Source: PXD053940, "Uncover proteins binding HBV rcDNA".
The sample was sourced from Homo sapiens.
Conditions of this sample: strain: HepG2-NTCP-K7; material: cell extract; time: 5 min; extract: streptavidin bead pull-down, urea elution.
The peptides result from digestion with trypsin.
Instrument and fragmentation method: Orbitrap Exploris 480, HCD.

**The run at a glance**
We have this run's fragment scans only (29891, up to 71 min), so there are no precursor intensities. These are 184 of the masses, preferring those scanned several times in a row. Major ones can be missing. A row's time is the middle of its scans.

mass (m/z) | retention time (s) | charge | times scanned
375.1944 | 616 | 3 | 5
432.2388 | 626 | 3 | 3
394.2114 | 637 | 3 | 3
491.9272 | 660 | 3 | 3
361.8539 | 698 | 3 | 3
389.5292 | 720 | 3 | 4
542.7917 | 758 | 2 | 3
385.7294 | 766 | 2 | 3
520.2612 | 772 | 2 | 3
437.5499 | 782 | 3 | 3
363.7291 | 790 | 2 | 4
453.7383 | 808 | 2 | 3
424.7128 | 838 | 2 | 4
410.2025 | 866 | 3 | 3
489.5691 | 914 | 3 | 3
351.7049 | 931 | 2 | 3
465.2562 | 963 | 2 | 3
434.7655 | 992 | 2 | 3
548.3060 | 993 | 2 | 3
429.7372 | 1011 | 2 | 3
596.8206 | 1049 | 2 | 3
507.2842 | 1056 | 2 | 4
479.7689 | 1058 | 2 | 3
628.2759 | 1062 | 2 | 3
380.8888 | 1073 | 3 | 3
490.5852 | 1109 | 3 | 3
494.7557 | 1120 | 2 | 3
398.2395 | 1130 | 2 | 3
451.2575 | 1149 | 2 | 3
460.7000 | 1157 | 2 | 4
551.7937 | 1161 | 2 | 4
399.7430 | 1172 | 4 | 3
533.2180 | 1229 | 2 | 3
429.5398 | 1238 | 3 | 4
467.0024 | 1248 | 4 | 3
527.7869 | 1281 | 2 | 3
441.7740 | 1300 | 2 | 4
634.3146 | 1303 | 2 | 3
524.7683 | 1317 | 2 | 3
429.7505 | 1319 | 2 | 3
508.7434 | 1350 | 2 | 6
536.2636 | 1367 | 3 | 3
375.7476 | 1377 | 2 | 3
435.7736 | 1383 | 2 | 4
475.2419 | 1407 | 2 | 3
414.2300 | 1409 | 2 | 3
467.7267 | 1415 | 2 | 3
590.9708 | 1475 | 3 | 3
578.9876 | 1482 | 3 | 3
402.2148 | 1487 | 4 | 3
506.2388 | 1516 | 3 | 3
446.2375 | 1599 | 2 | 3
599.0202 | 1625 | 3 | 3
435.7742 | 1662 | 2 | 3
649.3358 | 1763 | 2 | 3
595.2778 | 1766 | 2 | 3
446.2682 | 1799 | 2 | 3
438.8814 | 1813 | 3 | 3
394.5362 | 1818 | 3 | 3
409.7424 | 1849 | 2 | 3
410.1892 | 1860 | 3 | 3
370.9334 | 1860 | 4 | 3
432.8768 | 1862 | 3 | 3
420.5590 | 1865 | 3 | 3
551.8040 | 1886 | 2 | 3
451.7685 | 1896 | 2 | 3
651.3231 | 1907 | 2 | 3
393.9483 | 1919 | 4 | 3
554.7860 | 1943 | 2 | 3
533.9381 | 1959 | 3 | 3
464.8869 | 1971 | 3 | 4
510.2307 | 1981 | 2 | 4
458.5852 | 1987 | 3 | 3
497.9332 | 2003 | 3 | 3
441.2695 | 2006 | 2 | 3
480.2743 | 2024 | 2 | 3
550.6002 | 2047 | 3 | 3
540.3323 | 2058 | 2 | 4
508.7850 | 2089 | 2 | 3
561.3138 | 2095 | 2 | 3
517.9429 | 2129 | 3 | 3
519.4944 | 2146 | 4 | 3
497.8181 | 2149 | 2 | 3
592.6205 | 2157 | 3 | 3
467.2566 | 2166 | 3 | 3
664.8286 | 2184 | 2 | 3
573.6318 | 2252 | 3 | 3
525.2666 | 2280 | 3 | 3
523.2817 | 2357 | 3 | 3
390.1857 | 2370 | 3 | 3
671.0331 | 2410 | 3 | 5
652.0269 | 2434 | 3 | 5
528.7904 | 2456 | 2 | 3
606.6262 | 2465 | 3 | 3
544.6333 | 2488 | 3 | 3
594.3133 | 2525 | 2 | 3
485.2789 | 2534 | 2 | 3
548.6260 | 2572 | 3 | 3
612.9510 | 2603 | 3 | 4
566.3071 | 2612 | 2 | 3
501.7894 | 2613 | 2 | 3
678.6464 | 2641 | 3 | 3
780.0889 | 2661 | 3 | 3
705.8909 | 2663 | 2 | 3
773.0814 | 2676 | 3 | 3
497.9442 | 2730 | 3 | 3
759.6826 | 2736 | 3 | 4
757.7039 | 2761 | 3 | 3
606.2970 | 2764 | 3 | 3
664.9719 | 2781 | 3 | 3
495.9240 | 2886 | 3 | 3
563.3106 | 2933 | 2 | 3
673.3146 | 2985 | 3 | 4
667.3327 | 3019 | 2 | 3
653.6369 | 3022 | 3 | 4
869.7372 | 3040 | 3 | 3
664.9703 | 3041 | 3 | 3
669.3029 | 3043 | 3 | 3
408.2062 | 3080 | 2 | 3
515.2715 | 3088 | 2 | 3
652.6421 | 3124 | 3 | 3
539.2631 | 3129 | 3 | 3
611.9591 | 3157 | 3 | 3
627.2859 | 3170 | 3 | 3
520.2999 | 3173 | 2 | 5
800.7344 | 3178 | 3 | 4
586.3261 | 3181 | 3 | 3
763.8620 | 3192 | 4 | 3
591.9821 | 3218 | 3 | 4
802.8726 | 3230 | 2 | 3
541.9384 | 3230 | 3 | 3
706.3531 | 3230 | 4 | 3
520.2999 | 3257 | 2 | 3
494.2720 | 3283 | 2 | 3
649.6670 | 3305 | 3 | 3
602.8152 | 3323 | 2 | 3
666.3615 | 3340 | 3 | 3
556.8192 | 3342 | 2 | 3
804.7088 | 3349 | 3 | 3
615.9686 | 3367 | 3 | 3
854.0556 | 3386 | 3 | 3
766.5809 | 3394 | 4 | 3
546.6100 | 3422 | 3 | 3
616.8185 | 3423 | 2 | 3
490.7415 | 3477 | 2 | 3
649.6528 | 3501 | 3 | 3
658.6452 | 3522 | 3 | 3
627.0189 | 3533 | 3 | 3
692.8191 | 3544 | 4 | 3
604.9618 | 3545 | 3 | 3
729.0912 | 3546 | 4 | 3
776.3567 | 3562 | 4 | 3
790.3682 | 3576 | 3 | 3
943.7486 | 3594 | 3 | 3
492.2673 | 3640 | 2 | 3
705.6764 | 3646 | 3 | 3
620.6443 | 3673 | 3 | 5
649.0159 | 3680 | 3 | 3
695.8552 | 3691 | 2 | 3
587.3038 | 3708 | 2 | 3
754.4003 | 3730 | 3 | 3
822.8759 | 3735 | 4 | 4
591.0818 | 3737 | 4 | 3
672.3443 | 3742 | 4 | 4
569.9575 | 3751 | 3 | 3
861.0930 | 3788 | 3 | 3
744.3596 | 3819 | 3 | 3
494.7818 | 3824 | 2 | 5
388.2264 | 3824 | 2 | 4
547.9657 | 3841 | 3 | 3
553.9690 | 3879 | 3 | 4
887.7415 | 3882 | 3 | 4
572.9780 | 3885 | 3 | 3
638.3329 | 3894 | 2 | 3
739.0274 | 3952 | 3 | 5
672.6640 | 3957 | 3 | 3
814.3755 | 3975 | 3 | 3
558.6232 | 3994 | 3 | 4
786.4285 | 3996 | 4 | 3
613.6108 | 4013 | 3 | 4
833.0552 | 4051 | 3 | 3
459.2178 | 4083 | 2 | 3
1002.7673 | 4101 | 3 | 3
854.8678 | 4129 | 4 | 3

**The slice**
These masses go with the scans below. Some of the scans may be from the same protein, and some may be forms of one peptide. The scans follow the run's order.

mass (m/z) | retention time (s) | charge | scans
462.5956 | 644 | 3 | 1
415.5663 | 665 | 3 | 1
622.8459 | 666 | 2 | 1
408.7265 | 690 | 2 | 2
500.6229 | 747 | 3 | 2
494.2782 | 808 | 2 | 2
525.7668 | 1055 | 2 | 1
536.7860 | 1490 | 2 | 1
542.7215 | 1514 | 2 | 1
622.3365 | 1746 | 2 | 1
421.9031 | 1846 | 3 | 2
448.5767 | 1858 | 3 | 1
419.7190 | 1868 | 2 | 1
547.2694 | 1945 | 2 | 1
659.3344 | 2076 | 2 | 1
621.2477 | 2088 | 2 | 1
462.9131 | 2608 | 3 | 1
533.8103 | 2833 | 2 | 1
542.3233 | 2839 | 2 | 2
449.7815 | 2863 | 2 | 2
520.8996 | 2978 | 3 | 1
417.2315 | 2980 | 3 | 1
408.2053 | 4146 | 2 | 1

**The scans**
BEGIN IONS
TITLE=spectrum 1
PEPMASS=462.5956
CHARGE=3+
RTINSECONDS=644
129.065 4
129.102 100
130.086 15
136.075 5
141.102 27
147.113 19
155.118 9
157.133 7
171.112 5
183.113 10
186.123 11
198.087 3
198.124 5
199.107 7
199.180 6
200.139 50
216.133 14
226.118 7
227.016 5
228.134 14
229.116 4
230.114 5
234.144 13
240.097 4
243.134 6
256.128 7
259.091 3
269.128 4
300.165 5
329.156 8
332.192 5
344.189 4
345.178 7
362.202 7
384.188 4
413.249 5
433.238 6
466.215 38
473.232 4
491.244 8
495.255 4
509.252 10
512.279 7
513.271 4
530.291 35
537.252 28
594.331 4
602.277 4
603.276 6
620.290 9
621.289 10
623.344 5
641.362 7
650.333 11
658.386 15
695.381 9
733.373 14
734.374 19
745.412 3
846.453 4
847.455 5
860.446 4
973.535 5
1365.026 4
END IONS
ID: (cam)-KNILDSKPTANK [0.65] or K(cam)NILDSKPTANK [0.20] or something unlisted [0.15]
The site of the modification is ambiguous.
Source protein: Coronin-1C (CORO1C, Q9ULV4)
Interpreted peaks under the best match:
- y1-H2O, 129.102
- y5, 530.291
- y1, 147.113
- y6, 658.386
- y1-NH3, 130.086
- b1, 186.123
- b5, 641.362
- y5-H2O, 512.279
- y4, 433.238
- b2, 300.165
- b5-H2O, 623.344
- b3-H2O++, 198.124
- y3, 332.192
- b3, 413.249
- y9, 973.535
- internal-PTAN, 384.188
- y5-NH3, 513.271
- y8, 860.446
- y7, 745.412

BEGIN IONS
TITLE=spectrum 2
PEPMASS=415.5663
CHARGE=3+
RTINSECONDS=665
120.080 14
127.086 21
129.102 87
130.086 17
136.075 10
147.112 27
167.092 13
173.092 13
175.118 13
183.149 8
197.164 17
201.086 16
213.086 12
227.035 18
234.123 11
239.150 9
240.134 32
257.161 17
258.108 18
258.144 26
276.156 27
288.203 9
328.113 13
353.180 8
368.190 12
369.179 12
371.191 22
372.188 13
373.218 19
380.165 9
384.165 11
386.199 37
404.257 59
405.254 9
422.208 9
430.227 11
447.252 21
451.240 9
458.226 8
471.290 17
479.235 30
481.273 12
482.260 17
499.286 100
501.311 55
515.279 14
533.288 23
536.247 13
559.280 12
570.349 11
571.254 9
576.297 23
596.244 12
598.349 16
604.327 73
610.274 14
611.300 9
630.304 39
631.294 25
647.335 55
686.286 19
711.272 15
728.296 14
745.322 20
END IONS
ID: KQEIVAEK(carb)EK [0.90]
Source protein: Coronin-1C (CORO1C, Q9ULV4)
Interpreted peaks:
- b4, 499.286
- y1-H2O, 129.102
- y5, 647.335
- y5-NH3, 630.304
- b3, 386.199
- b2-NH3, 240.134
- y2, 276.156
- y1, 147.112
- y2-H2O, 258.144
- y4, 576.297
- internal-QEI, 371.191
- y3, 447.252
- a4, 471.290
- b2, 257.161
- b4-NH3, 482.260
- y1-NH3, 130.086
- b5, 598.349
- b2-H2O++, 120.080
- internal-AEK(carb), 372.188
- b4-H2O, 481.273
- y4-NH3, 559.280
- b3-NH3, 369.179
- b3-H2O, 368.190
- y3-NH3, 430.227
- b2-H2O, 239.150
- internal-QEI-H2O, 353.180

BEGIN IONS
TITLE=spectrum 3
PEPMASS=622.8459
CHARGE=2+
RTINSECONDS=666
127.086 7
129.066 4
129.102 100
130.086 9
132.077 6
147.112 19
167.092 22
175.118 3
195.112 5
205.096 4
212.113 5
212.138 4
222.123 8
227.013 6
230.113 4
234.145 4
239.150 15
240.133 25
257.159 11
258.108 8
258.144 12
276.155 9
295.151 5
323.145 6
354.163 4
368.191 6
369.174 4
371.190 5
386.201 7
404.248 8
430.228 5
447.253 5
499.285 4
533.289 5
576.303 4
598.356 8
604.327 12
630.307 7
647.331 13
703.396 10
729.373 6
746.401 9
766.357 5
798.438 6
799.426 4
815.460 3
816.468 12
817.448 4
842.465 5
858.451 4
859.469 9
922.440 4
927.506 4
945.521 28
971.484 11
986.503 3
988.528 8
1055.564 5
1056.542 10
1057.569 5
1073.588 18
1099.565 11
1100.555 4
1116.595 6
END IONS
The same neutral mass as scan 2, at another charge and at about the same time. Shared peaks include scan 2's b3, b4, b5, y1, y2, y3, y4 and y5.
ID: KQEIVAEK(carb)EK [0.90]
Source protein: Coronin-1C (CORO1C, Q9ULV4)
Interpreted peaks:
- y1-H2O, 129.102
- b2-NH3, 240.133
- y1, 147.112
- b2-H2O, 239.150
- y5, 647.331
- y2-H2O, 258.144
- b2, 257.159
- y9-NH3, 1099.565
- y1-NH3, 130.086
- y6, 746.401
- y2, 276.155
- y8, 988.528
- b5, 598.356
- y5-NH3, 630.307
- b3, 386.201
- y6-NH3, 729.373
- y9, 1116.595
- b7, 798.438
- b3-H2O, 368.191
- internal-QEI, 371.190
- y7-NH3, 842.465
- y3, 447.253
- y3-NH3, 430.228
- b3-NH3, 369.174
- y4, 576.303
- b4, 499.285

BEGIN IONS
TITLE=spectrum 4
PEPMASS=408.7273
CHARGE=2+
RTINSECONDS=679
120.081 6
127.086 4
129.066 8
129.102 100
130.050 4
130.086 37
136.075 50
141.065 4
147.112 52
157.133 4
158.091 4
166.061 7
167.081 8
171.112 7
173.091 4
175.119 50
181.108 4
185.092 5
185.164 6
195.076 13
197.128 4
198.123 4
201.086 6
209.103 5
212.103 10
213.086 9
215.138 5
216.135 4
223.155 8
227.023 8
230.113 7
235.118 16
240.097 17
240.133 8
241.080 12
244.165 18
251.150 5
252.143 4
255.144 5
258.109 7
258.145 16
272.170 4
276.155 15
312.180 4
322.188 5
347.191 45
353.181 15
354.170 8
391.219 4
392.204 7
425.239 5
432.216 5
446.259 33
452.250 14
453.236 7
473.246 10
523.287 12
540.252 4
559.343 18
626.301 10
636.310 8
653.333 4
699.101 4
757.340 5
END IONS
ID: QEIVAEK [0.99]
Source protein: Coronin-1C (CORO1C, Q9ULV4)
Interpreted peaks:
- y1-H2O, 129.102
- y1, 147.112
- y3, 347.191
- y1-NH3, 130.086
- y4, 446.259
- y5, 559.343
- b2-H2O, 240.097
- y2-H2O, 258.145
- b3-H2O, 353.181
- y2, 276.155
- b4-H2O, 452.250
- b5-H2O, 523.287
- b2-NH3, 241.080
- b4-NH3, 453.236
- a2, 230.113
- b2, 258.109

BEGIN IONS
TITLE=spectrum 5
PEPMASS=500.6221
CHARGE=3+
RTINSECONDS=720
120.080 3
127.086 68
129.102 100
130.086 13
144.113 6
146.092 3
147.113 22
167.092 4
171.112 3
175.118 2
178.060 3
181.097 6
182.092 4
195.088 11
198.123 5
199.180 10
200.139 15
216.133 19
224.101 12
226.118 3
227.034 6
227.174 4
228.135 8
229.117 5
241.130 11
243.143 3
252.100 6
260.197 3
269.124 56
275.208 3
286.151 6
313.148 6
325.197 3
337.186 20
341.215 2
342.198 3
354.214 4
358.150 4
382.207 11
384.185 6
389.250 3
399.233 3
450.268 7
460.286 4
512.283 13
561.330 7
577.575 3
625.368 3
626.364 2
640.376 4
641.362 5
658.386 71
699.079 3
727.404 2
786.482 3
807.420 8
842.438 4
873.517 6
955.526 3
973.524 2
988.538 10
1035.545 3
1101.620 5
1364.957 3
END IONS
ID: K(carb)NILDSKPTANKK [0.65] or (carb)-KNILDSKPTANKK [0.25] or something unlisted [0.10]
The site of the modification is ambiguous.
Source protein: Coronin-1C (CORO1C, Q9ULV4)
Interpreted peaks under the best match:
- y1-H2O, 129.102
- y6, 658.386
- b2-NH3, 269.124
- y1, 147.113
- b9-NH3++, 512.283
- y1-NH3, 130.086
- b3-NH3, 382.207
- y9, 988.538
- y5, 561.330
- a1, 144.113
- b2, 286.151
- internal-PTAN, 384.185
- y8, 873.517
- y10, 1101.620
- y6-NH3, 641.362
- y6-H2O, 640.376
- y4, 460.286
- b3, 399.233
- y2, 275.208
- y7, 786.482
- y3, 389.250
- internal-NIL, 341.215

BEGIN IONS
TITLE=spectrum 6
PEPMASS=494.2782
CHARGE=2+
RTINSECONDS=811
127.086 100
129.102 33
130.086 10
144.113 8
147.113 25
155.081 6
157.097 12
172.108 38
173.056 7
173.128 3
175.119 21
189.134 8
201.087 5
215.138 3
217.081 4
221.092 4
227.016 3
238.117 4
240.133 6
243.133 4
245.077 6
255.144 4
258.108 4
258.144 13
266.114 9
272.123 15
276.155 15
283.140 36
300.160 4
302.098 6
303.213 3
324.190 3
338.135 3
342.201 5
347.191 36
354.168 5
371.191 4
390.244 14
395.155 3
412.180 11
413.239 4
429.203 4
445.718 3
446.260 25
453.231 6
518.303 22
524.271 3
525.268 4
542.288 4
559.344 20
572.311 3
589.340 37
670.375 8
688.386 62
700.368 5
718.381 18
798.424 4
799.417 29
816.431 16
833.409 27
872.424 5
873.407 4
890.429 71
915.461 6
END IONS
Compared with scan 4, the neutral mass is about 171.10 Da heavier. The peaks in common include scan 4's y1, y2, y3, y4 and y5. Moved by the same mass: scan 4's b2 to 429.203 (b3 here).
ID: (carb)-KQEIVAEK [0.65] or K(carb)QEIVAEK [0.25]
The site of the modification is ambiguous.
Source protein: Coronin-1C (CORO1C, Q9ULV4)
Interpreted peaks under the best match:
- y6, 688.386
- b1, 172.108
- b2-NH3, 283.140
- y3, 347.191
- y1-H2O, 129.102
- y7-NH3, 799.417
- y1, 147.113
- y4, 446.260
- y5, 559.344
- y2, 276.155
- y2-H2O, 258.144
- b3-NH3, 412.180
- y1-NH3, 130.086
- y6-H2O, 670.375
- a1, 144.113
- internal-EIV, 342.201
- internal-AE, 201.087
- internal-EIVA, 413.239
- b4-NH3, 525.268
- internal-EI, 243.133
- b4, 542.288
- internal-QE, 258.108
- b3, 429.203
- internal-QEI, 371.191
- internal-EI-CO, 215.138
- internal-EIV-H2O, 324.190

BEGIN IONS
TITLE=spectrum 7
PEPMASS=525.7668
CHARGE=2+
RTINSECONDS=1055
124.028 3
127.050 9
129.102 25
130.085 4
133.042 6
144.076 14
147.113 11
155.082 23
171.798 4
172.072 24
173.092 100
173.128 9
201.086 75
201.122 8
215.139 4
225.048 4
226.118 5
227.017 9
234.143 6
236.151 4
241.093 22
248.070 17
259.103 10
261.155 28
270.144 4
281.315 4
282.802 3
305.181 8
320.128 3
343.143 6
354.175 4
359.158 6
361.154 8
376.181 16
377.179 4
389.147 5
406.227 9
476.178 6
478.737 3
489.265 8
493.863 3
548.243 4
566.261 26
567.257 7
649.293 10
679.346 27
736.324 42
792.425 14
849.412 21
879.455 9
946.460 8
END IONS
ID: NGSLIC(cam)TASK [0.99]
Source protein: Coronin-1C (CORO1C, Q9ULV4)
Interpreted peaks:
- y6, 679.346
- y5, 566.261
- y1-H2O, 129.102
- b2, 172.072
- b3-H2O, 241.093
- y7, 792.425
- a2, 144.076
- y1, 147.113
- b3, 259.103
- y4, 406.227
- y8, 879.455
- y3, 305.181
- y2, 234.143
- immonium C(cam), 133.042
- y1-NH3, 130.085
- y5-H2O, 548.243
- b4-H2O, 354.175

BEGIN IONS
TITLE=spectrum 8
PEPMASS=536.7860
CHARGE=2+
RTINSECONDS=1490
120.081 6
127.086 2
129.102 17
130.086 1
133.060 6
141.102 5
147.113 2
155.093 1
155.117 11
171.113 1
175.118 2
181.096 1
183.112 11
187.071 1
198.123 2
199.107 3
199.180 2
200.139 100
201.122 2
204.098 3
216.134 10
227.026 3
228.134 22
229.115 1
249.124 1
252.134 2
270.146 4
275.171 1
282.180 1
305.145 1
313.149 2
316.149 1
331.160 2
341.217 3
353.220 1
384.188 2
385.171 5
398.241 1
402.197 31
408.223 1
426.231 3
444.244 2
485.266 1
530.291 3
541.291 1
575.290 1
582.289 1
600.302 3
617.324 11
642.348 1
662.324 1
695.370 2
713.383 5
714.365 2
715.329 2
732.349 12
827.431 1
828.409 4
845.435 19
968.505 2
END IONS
ID: NILDSKPTAN [0.99]
Source protein: Coronin-1C (CORO1C, Q9ULV4)
Interpreted peaks:
- a2, 200.139
- y4, 402.197
- b2, 228.134
- y8, 845.435
- y7, 732.349
- y6, 617.324
- internal-SK, 216.134
- y1, 133.060
- y4-NH3, 385.171
- internal-PTA, 270.146
- y8-NH3, 828.409
- b3, 341.217
- b8-H2O++, 426.231
- y6-NH3, 600.302
- internal-PT, 199.107
- y2, 204.098
- y5, 530.291
- internal-PTA-H2O, 252.134
- internal-SK-H2O, 198.123
- internal-LDSK, 444.244
- internal-DSK-H2O, 313.149
- y4-H2O, 384.188
- y7-NH3, 715.329
- internal-DSK, 331.160
- internal-PT-H2O, 181.096
- internal-LDS, 316.149
- internal-KPTA, 398.241
- y8-H2O, 827.431
- y3, 305.145
- y2-NH3, 187.071
- internal-PT-CO, 171.113

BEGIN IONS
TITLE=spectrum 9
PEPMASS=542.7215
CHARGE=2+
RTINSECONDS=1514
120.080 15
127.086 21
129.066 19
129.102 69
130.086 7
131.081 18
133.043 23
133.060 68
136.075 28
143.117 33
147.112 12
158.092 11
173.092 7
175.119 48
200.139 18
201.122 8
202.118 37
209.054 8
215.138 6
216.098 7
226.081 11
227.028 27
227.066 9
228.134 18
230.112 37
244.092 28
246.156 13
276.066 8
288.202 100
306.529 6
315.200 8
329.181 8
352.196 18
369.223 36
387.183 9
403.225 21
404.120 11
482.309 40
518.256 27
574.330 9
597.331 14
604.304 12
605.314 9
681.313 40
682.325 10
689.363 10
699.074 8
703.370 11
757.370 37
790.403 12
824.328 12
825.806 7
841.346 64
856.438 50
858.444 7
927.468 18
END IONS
ID: DQC(cam)YDDIR [0.99]
Source protein: Coronin-1C (CORO1C, Q9ULV4)
Interpreted peaks:
- y2, 288.202
- y6, 841.346
- y1, 175.119
- y5, 681.313
- immonium Y, 136.075
- b2, 244.092
- y4, 518.256
- immonium C(cam), 133.043
- y3, 403.225
- y6-NH3, 824.328
- y1-NH3, 158.092
- b2-H2O, 226.081
- b3, 404.120
- b2-NH3, 227.066
- a2, 216.098

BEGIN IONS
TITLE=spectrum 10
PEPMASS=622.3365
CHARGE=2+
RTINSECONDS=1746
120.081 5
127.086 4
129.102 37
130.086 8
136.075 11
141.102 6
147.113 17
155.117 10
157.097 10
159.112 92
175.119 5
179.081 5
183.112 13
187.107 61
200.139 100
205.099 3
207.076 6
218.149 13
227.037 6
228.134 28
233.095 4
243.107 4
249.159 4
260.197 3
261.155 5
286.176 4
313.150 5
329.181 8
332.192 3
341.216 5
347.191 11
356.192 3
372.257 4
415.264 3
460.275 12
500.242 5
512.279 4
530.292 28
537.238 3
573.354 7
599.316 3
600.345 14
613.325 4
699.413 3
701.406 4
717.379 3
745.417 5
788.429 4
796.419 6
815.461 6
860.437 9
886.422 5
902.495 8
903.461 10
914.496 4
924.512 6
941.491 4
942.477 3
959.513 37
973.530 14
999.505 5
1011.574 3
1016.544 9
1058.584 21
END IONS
Compared with scan 8, this peptide measures about 171.10 Da heavier. Recurring here: scan 8's b2 and b3. Shifted by that mass: scan 8's y5 to 701.406 (y6 here), y6 to 788.429 (y7 here), y7 to 903.461 (y8 here), y8 to 1016.544 (y9 here).
ID: NILDSK(carb)PTANK [0.85] or something unlisted [0.15]
Source protein: Coronin-1C (CORO1C, Q9ULV4)
Interpreted peaks:
- a2, 200.139
- y1-H2O, 129.102
- y5, 530.292
- b2, 228.134
- y1, 147.113
- y8, 903.461
- y9, 1016.544
- y1-NH3, 130.086
- y2, 261.155
- y9-NH3, 999.505
- b3, 341.216
- y8-NH3, 886.422
- y7, 788.429
- y6, 701.406
- parent-H2O++, 613.325
- y5-H2O, 512.279
- y3, 332.192
- internal-SK(carb)P, 356.192

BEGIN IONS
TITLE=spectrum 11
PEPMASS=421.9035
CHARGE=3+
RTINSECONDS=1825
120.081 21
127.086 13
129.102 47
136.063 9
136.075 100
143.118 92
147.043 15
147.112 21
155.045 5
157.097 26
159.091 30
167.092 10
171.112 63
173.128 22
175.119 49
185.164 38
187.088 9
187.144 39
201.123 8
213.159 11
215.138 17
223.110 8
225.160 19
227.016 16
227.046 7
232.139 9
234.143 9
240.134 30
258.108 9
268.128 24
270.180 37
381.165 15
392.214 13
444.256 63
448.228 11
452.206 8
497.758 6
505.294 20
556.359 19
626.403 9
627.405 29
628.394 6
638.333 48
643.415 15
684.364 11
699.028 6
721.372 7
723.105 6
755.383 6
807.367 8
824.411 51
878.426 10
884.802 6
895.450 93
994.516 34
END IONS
ID: VGIVAWH(cam)PTAR [0.90]
Source protein: Coronin-1C (CORO1C, Q9ULV4)
Interpreted peaks:
- y7, 895.450
- y4, 444.256
- y6, 824.411
- y1, 175.119
- y5, 638.333
- a2, 129.102
- b3, 270.180
- y8, 994.516
- immonium W, 159.091
- b2, 157.097
- y7++, 448.228
- y7-NH3, 878.426
- internal-AWH(cam), 452.206
- y8++, 497.758

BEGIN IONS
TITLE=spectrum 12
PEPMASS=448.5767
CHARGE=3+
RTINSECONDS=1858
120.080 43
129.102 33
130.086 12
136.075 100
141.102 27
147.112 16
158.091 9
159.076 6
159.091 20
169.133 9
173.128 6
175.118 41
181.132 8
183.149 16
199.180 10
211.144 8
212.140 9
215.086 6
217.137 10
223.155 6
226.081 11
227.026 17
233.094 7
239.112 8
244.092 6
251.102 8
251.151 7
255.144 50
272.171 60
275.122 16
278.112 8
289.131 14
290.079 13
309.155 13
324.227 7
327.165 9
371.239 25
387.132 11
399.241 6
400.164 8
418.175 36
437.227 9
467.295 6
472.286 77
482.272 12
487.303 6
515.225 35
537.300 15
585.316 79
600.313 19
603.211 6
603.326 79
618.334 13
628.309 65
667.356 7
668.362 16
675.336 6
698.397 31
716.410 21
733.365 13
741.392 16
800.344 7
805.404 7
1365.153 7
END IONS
ID: KC(cam)EPIIMTVPR [0.99]
Source protein: Coronin-1C (CORO1C, Q9ULV4) (or a close relative)
Interpreted peaks:
- y5, 603.326
- y4, 472.286
- b5, 628.309
- y2, 272.171
- y2-NH3, 255.144
- y1, 175.118
- b3, 418.175
- b4, 515.225
- y6-H2O, 698.397
- y3, 371.239
- y6, 716.410
- a5, 600.313
- internal-PI-CO, 183.149
- b6, 741.392
- b2, 289.131
- internal-C(cam)E, 290.079
- internal-C(cam)EP, 387.132
- y1-NH3, 158.091
- internal-PI, 211.144
- b3-H2O, 400.164
- internal-PII, 324.227
- internal-MT, 233.094
- internal-MT-H2O, 215.086

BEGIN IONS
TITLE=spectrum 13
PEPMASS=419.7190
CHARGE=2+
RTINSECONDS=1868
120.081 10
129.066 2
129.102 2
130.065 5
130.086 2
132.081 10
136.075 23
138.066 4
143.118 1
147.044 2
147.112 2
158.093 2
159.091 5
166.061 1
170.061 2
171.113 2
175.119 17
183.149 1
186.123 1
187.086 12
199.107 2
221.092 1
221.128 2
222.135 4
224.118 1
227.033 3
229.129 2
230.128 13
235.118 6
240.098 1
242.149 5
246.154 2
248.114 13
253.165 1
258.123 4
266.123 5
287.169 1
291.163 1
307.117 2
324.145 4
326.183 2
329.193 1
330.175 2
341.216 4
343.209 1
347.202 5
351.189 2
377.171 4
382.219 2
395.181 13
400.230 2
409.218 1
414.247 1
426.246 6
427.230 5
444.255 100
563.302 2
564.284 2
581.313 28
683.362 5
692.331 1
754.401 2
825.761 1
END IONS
ID: AWHPTAR [0.99]
Source protein: Coronin-1C (CORO1C, Q9ULV4) (or a close relative)
Interpreted peaks:
- y4, 444.255
- y5, 581.313
- y1, 175.119
- a2, 230.128
- b3, 395.181
- y4-H2O, 426.246
- internal-HP, 235.118
- immonium W, 159.091
- y4-NH3, 427.230
- y3, 347.202
- b3-H2O, 377.171
- b2, 258.123
- internal-WH, 324.145
- y2, 246.154
- y2-NH3, 229.129
- y5-H2O, 563.302
- internal-PT, 199.107
- y1-NH3, 158.093
- y5-NH3, 564.284
- internal-PT-CO, 171.113
- y3-NH3, 330.175
- y3-H2O, 329.193
- y5++, 291.163

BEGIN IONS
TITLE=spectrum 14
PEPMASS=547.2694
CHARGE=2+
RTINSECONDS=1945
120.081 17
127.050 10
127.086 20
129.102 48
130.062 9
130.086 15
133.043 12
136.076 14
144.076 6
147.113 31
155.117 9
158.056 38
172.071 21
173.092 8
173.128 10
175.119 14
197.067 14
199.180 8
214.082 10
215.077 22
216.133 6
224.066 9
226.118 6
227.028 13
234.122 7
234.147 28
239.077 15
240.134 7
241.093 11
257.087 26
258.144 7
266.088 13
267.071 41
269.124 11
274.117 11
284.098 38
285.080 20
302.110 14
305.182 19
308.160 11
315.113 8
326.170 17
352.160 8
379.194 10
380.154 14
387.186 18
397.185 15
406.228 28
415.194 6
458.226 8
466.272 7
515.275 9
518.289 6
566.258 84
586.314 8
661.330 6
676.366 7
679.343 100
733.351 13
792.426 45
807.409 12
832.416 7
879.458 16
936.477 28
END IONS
Against scan 7, the neutral mass is about 43.01 Da heavier. The peaks in common include that scan's y1, y2, y3, y4, y5, y6, y7 and y8. Moved by the same mass: that scan's b2 to 215.077, b3 to 302.110.
ID: (carb)-NGSLIC(cam)TASK [0.90]
Source protein: Coronin-1C (CORO1C, Q9ULV4)
Interpreted peaks:
- y6, 679.343
- y5, 566.258
- y1-H2O, 129.102
- y7, 792.426
- b1, 158.056
- b3-H2O, 284.098
- y1, 147.113
- y4, 406.228
- y2, 234.147
- y9, 936.477
- b2, 215.077
- b3-NH3, 285.080
- y3, 305.182
- y8, 879.458
- b4-H2O, 397.185
- y1-NH3, 130.086
- b3, 302.110
- b2-H2O, 197.067
- immonium C(cam), 133.043
- a3, 274.117
- a1, 130.062
- internal-TA, 173.092
- internal-GSL-H2O, 240.134
- internal-GSL, 258.144
- y6-H2O, 661.330
- b4, 415.194
- y2-H2O, 216.133

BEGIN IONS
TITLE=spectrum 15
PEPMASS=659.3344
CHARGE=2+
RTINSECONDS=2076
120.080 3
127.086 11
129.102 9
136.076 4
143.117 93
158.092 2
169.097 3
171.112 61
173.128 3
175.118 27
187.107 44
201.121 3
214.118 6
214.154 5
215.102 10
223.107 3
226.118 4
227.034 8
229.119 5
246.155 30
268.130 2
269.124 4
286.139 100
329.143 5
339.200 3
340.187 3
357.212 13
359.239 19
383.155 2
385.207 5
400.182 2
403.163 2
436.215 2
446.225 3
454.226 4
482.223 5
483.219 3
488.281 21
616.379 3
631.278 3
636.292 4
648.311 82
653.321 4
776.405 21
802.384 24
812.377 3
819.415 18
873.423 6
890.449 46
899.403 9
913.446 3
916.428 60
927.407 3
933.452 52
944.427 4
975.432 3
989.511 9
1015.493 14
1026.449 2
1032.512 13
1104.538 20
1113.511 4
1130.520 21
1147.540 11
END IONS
ID: GLDVNK(carb)C(cam)EIAR [0.90]
Source protein: Coronin-1C (CORO1C, Q9ULV4)
Interpreted peaks:
- b3, 286.139
- a2, 143.117
- y5, 648.311
- b2, 171.112
- y7-NH3, 916.428
- y7, 933.452
- internal-DV-CO, 187.107
- y2, 246.155
- y1, 175.118
- y6-NH3, 802.384
- y4, 488.281
- y9-NH3, 1130.520
- y3, 359.239
- y6, 819.415
- y8-NH3, 1015.493
- a4, 357.212
- y9, 1147.540
- internal-DV, 215.102
- internal-VN, 214.118
- internal-LD, 229.119
- b5-NH3, 482.223
- internal-DVN, 329.143
- b4, 385.207
- b6-NH3, 653.321
- internal-LD-CO, 201.121
- b3-H2O, 268.130
- internal-C(cam)EI, 403.163
- y1-NH3, 158.092

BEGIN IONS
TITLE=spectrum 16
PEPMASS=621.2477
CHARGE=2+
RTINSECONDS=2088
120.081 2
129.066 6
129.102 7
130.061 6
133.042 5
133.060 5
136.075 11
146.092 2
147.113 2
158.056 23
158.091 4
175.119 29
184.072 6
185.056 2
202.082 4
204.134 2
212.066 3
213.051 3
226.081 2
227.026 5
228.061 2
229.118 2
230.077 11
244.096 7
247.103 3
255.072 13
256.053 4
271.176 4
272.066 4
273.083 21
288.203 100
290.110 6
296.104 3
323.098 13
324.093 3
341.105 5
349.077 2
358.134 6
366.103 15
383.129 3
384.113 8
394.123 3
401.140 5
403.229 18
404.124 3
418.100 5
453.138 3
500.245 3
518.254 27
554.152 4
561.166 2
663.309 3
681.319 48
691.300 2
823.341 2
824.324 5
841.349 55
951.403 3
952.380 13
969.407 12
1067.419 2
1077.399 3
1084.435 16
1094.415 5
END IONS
Against scan 9, the neutral mass is about 157.05 Da heavier. The peaks in common include that scan's y1, y2, y3, y4, y5 and y6. Moved by the same mass: that scan's b2 to 401.140 (b3 here), b3 to 561.166 (b4 here).
ID: (carb)-NDQC(cam)YDDIR [0.85] or something unlisted [0.15]
Source protein: Coronin-1C (CORO1C, Q9ULV4)
Interpreted peaks:
- y2, 288.203
- y6, 841.349
- y5, 681.319
- y1, 175.119
- y4, 518.254
- b1, 158.056
- b2, 273.083
- y3, 403.229
- y8, 1084.435
- b2-H2O, 255.072
- y7-NH3, 952.380
- y7, 969.407
- immonium Y, 136.075
- b3-NH3, 384.113
- a1, 130.061
- y6-NH3, 824.324
- b3, 401.140
- immonium C(cam), 133.042
- internal-C(cam)YDD, 554.152
- y2-NH3, 271.176
- y1-NH3, 158.091
- b2-NH3, 256.053
- internal-YDD, 394.123
- y4-H2O, 500.245
- internal-DQC(cam), 404.124
- y5-H2O, 663.309
- b3-H2O, 383.129
- y7-H2O, 951.403
- b4, 561.166
- y6-H2O, 823.341
- internal-DI, 229.118

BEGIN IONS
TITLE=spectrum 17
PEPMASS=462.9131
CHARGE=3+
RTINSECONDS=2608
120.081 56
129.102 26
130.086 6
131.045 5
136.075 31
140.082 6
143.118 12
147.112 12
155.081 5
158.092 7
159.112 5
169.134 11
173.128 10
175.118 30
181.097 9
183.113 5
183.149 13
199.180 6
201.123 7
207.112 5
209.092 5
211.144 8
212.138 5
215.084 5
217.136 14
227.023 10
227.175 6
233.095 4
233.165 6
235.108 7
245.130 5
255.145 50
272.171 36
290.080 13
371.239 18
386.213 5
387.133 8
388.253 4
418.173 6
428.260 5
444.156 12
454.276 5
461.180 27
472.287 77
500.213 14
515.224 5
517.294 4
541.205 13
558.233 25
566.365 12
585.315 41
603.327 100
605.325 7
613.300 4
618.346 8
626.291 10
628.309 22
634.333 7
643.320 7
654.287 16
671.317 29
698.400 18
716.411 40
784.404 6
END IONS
Relative to scan 12, the neutral mass is about 43.01 Da heavier. The peaks in common include scan 12's y1, y2, y3, y4, y5 and y6. Moved by the same mass: that scan's b3 to 461.180, b4 to 558.233, b5 to 671.317, b6 to 784.404.
ID: (carb)-KC(cam)EPIIMTVPR [0.80] or K(carb)C(cam)EPIIMTVPR [0.05] or something unlisted [0.15]
The site of the modification is ambiguous.
Source protein: Coronin-1C (CORO1C, Q9ULV4) (or a close relative)
Interpreted peaks under the best match:
- y5, 603.327
- y4, 472.287
- y2-NH3, 255.145
- y5-H2O, 585.315
- y6, 716.411
- y2, 272.171
- y1, 175.118
- b5, 671.317
- b3, 461.180
- b4, 558.233
- y6-H2O, 698.400
- y3, 371.239
- b5-NH3, 654.287
- internal-IM-CO, 217.136
- internal-C(cam)EPI, 500.213
- internal-PI-CO, 183.149
- internal-C(cam)E, 290.080
- b4-NH3, 541.205
- b3-NH3, 444.156
- internal-TV-CO, 173.128
- internal-PI, 211.144
- internal-C(cam)EP, 387.133
- y1-NH3, 158.092
- a5, 643.320
- internal-TV, 201.123
- b6, 784.404
- internal-II-CO, 199.180
- internal-II, 227.175
- internal-MT-H2O, 215.084
- internal-IM, 245.130
- y4-H2O, 454.276
- internal-TV-H2O, 183.113
- internal-MT, 233.095

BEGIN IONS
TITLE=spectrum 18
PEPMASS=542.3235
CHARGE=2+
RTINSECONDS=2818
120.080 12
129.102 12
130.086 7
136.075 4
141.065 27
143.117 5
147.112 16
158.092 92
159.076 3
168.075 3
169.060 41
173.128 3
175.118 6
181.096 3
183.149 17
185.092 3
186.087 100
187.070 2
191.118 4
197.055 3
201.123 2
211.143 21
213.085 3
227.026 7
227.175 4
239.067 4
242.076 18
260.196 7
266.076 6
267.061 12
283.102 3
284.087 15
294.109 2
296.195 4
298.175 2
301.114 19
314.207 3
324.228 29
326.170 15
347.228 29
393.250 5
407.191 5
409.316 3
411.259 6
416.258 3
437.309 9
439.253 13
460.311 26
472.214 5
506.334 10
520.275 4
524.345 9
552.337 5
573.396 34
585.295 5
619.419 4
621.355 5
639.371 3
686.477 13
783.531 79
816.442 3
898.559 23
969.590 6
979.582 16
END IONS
ID: NADPILISLK [0.99]
Source protein: Coronin-1C (CORO1C, Q9ULV4)
Interpreted peaks:
- b2, 186.087
- a2, 158.092
- y7, 783.531
- b2-NH3, 169.060
- y5, 573.396
- y3, 347.228
- internal-PIL, 324.228
- y4, 460.311
- y8, 898.559
- internal-PI, 211.143
- b3, 301.114
- internal-PI-CO, 183.149
- y1, 147.112
- b3-NH3, 284.087
- internal-DPI, 326.170
- internal-DPIL, 439.253
- y6, 686.477
- y1-H2O, 129.102
- internal-PILIS, 524.345
- internal-PILI, 437.309
- y2, 260.196
- y1-NH3, 130.086
- y9, 969.590
- internal-IL, 227.175
- internal-LIS-H2O, 296.195
- b3-H2O, 283.102
- internal-AD-CO, 159.076
- internal-DP, 213.085
- internal-LIS, 314.207
- internal-DP-CO, 185.092
- internal-IS-CO, 173.128
- b2-H2O, 168.075
- internal-AD, 187.070
- internal-IS, 201.123

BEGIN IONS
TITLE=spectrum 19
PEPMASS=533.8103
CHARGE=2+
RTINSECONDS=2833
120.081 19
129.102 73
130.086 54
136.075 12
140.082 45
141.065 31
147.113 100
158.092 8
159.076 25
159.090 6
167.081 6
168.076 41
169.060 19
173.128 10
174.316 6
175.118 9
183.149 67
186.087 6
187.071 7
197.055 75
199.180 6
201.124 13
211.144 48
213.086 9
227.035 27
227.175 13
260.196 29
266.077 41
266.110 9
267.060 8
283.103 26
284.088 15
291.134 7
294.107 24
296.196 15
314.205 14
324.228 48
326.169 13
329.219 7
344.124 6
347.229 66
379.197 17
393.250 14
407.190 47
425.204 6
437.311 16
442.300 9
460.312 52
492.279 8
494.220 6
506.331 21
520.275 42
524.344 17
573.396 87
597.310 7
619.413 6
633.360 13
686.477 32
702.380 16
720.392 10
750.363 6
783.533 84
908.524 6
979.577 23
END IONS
Compared with scan 18, this peptide measures about 17.03 Da lighter. Shared peaks include that scan's y1, y2, y3, y4, y5, y6 and y7. Moved by the same mass: scan 18's b2 to 169.060, b3 to 284.088.
ID: N(-nh3)ADPILISLK [0.70] or something unlisted [0.30]
Source protein: Coronin-1C (CORO1C, Q9ULV4), if the peptide is right
Interpreted peaks:
- y1, 147.113
- y5, 573.396
- y7, 783.533
- y1-H2O, 129.102
- internal-PI-CO, 183.149
- y3, 347.229
- y1-NH3, 130.086
- y4, 460.312
- internal-PI, 211.144
- internal-PIL, 324.228
- b3-H2O, 266.077
- y6, 686.477
- a2, 141.065
- y2, 260.196
- internal-AD-CO, 159.076
- b2, 169.060
- internal-PILIS, 524.344
- internal-PILI, 437.311
- b7-H2O, 702.380
- b3, 284.088
- internal-LIS-H2O, 296.196
- internal-LIS, 314.205
- internal-IS, 201.124
- internal-IL, 227.175
- internal-DPI, 326.169
- b7, 720.392
- internal-IS-CO, 173.128
- internal-DP, 213.086
- y4-H2O, 442.300
- b3-NH3, 267.060
- y3-H2O, 329.219
- internal-AD, 187.071
- internal-IL-CO, 199.180
- b5, 494.220

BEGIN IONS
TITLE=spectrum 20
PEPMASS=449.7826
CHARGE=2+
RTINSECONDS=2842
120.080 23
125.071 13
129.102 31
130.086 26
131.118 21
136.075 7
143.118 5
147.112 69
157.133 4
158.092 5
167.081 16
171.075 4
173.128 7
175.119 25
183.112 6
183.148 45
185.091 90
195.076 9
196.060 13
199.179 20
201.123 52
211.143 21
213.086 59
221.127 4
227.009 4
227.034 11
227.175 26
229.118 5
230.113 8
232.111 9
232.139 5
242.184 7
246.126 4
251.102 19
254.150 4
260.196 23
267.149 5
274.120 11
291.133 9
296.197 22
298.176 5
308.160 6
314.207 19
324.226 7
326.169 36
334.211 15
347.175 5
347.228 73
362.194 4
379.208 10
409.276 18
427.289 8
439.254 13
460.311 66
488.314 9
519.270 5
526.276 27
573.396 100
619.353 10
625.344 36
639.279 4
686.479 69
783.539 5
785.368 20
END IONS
Compared with scan 18, the neutral mass is about 185.08 Da lighter. The peaks in common include that scan's y1, y2, y3, y4, y5, y6 and y7.
ID: DPILISLK [0.99]
Source protein: Coronin-1C (CORO1C, Q9ULV4)
Interpreted peaks:
- y5, 573.396
- a2, 185.091
- y3, 347.228
- y1, 147.112
- y6, 686.479
- y4, 460.311
- b2, 213.086
- internal-IS, 201.123
- internal-PI-CO, 183.148
- b3, 326.169
- y1-H2O, 129.102
- internal-IL, 227.175
- y1-NH3, 130.086
- y2, 260.196
- internal-LIS-H2O, 296.197
- internal-PI, 211.143
- internal-IL-CO, 199.179
- internal-LIS, 314.207
- b4, 439.254
- b2-H2O, 195.076
- internal-ILIS, 427.289
- internal-PIL, 324.226
- y2-H2O, 242.184
- internal-IS-CO, 173.128
- b3-H2O, 308.160
- internal-IS-H2O, 183.112
- y7, 783.539
- a3, 298.176

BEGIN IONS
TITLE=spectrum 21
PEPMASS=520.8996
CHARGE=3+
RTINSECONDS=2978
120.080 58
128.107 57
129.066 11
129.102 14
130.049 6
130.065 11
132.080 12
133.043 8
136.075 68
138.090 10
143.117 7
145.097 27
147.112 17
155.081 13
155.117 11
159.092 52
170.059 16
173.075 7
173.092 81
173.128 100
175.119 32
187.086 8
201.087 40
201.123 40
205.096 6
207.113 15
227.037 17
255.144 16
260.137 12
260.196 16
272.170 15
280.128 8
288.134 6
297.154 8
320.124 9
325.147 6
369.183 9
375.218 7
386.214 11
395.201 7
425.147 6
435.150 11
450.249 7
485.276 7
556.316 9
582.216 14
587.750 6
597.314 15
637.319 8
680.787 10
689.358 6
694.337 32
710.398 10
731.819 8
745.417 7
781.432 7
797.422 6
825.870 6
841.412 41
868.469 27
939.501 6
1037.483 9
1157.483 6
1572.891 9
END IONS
ID: VTWDSSFC(cam)AVNPR plus a sodium ion in place of a proton (+21.982 Da), site not determined [0.90]
Source protein: Coronin-1C (CORO1C, Q9ULV4)
Interpreted peaks:
- a2, 173.128
- immonium F, 120.080
- immonium W, 159.092
- b2, 201.123
- y1, 175.119
- y2-NH3, 255.144
- y2, 272.170
- y3, 386.214
- y11++, 680.787
- y9, 1037.483
- y3-NH3, 369.183
- y5, 556.316
- immonium C(cam), 133.043
- y4, 485.276
- b10-H2O, 1157.483
- y10++, 587.750

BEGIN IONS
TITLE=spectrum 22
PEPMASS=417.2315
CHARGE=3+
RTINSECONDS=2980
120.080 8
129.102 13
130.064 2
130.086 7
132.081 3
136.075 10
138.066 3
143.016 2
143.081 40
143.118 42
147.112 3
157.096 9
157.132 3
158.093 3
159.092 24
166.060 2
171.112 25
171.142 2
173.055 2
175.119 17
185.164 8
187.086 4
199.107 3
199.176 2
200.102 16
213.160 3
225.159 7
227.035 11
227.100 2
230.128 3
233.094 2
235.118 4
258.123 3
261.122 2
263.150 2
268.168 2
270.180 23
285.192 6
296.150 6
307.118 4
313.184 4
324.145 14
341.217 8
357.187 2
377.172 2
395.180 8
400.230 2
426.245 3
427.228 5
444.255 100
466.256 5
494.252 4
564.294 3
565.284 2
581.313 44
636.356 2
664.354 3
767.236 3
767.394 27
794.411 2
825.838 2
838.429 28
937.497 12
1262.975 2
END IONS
Against scan 11, this peptide measures about 14.02 Da lighter. Recurring here: scan 11's y1 and y4. Shifted by that mass: that scan's b2 to 143.081 (b1 here).
ID: (carb)-VGIVAWHPTAR [0.85] or something unlisted [0.15]
Source protein: Coronin-1C (CORO1C, Q9ULV4)
Interpreted peaks:
- y4, 444.255
- y5, 581.313
- internal-GI-CO, 143.118
- b1, 143.081
- y7, 838.429
- y6, 767.394
- internal-GI, 171.112
- immonium W, 159.092
- internal-GIV, 270.180
- y1, 175.119
- b2, 200.102
- internal-WH, 324.145
- y8, 937.497
- internal-GIVA, 341.217
- internal-AWH, 395.180
- internal-IV-CO, 185.164
- a3, 285.192
- internal-WH-CO, 296.150
- y4-NH3, 427.228
- internal-VAWH, 494.252
- internal-HP, 235.118
- b3, 313.184
- internal-IV, 213.160
- internal-AW-CO, 230.128
- internal-PT, 199.107
- y4-H2O, 426.245
- y1-NH3, 158.093
- internal-AW, 258.123

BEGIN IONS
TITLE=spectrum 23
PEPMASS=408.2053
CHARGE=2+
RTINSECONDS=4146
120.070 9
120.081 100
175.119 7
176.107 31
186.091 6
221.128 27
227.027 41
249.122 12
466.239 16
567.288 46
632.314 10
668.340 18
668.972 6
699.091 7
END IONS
ID: FTTGFSR [0.99]
Source protein: Coronin-1C (CORO1C, Q9ULV4) (or a close relative)
Interpreted peaks:
- immonium F, 120.081
- y5, 567.288
- a2, 221.128
- y6, 668.340
- y4, 466.239
- b2, 249.122
- y1, 175.119

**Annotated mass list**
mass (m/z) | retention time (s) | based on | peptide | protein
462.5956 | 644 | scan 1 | (cam)-KNILDSKPTANK (site uncertain) | CORO1C
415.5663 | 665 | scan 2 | KQEIVAEK(carb)EK | CORO1C
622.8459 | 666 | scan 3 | KQEIVAEK(carb)EK | CORO1C
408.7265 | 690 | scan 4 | QEIVAEK | CORO1C
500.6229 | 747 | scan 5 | K(carb)NILDSKPTANKK (site uncertain) | CORO1C
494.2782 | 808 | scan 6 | (carb)-KQEIVAEK (site uncertain) | CORO1C
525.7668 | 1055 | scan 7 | NGSLIC(cam)TASK | CORO1C
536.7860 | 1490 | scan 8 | NILDSKPTAN | CORO1C
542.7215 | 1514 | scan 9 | DQC(cam)YDDIR | CORO1C
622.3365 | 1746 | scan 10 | NILDSK(carb)PTANK | CORO1C
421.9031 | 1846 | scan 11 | VGIVAWH(cam)PTAR | CORO1C
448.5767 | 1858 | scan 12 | KC(cam)EPIIMTVPR | CORO1C (or a close relative)
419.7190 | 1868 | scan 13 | AWHPTAR | CORO1C (or a close relative)
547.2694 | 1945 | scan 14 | (carb)-NGSLIC(cam)TASK | CORO1C
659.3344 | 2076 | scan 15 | GLDVNK(carb)C(cam)EIAR | CORO1C
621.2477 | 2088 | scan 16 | (carb)-NDQC(cam)YDDIR | CORO1C
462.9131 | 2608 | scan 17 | (carb)-KC(cam)EPIIMTVPR (site uncertain) | CORO1C (or a close relative)
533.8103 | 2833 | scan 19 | N(-nh3)ADPILISLK (uncertain) | CORO1C, if the peptide is right
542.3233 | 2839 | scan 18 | NADPILISLK | CORO1C
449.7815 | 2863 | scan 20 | DPILISLK | CORO1C
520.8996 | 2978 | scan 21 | VTWDSSFC(cam)AVNPR, carrying a sodium ion in place of a proton (+21.982 Da) at an undetermined site | CORO1C
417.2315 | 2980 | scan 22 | (carb)-VGIVAWHPTAR | CORO1C
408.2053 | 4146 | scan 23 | FTTGFSR | CORO1C (or a close relative)

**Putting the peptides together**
- Scans 1, 2, 3, 4, 5, 6, 7, 8, 9, 10, 11, 12, 13, 14, 15, 16, 17, 18, 20, 21, 22 and 23: 18 peptides of Coronin-1C (CORO1C, Q9ULV4). These scans cover residues 20-28, 32-44, 133-143, 185-194, 205-214, 233-239, 324-334, 342-352, 382-391 and 407-419 of its 474 residues. 3 of the peptides could also come from a close relative. Scan 19 may belong here too.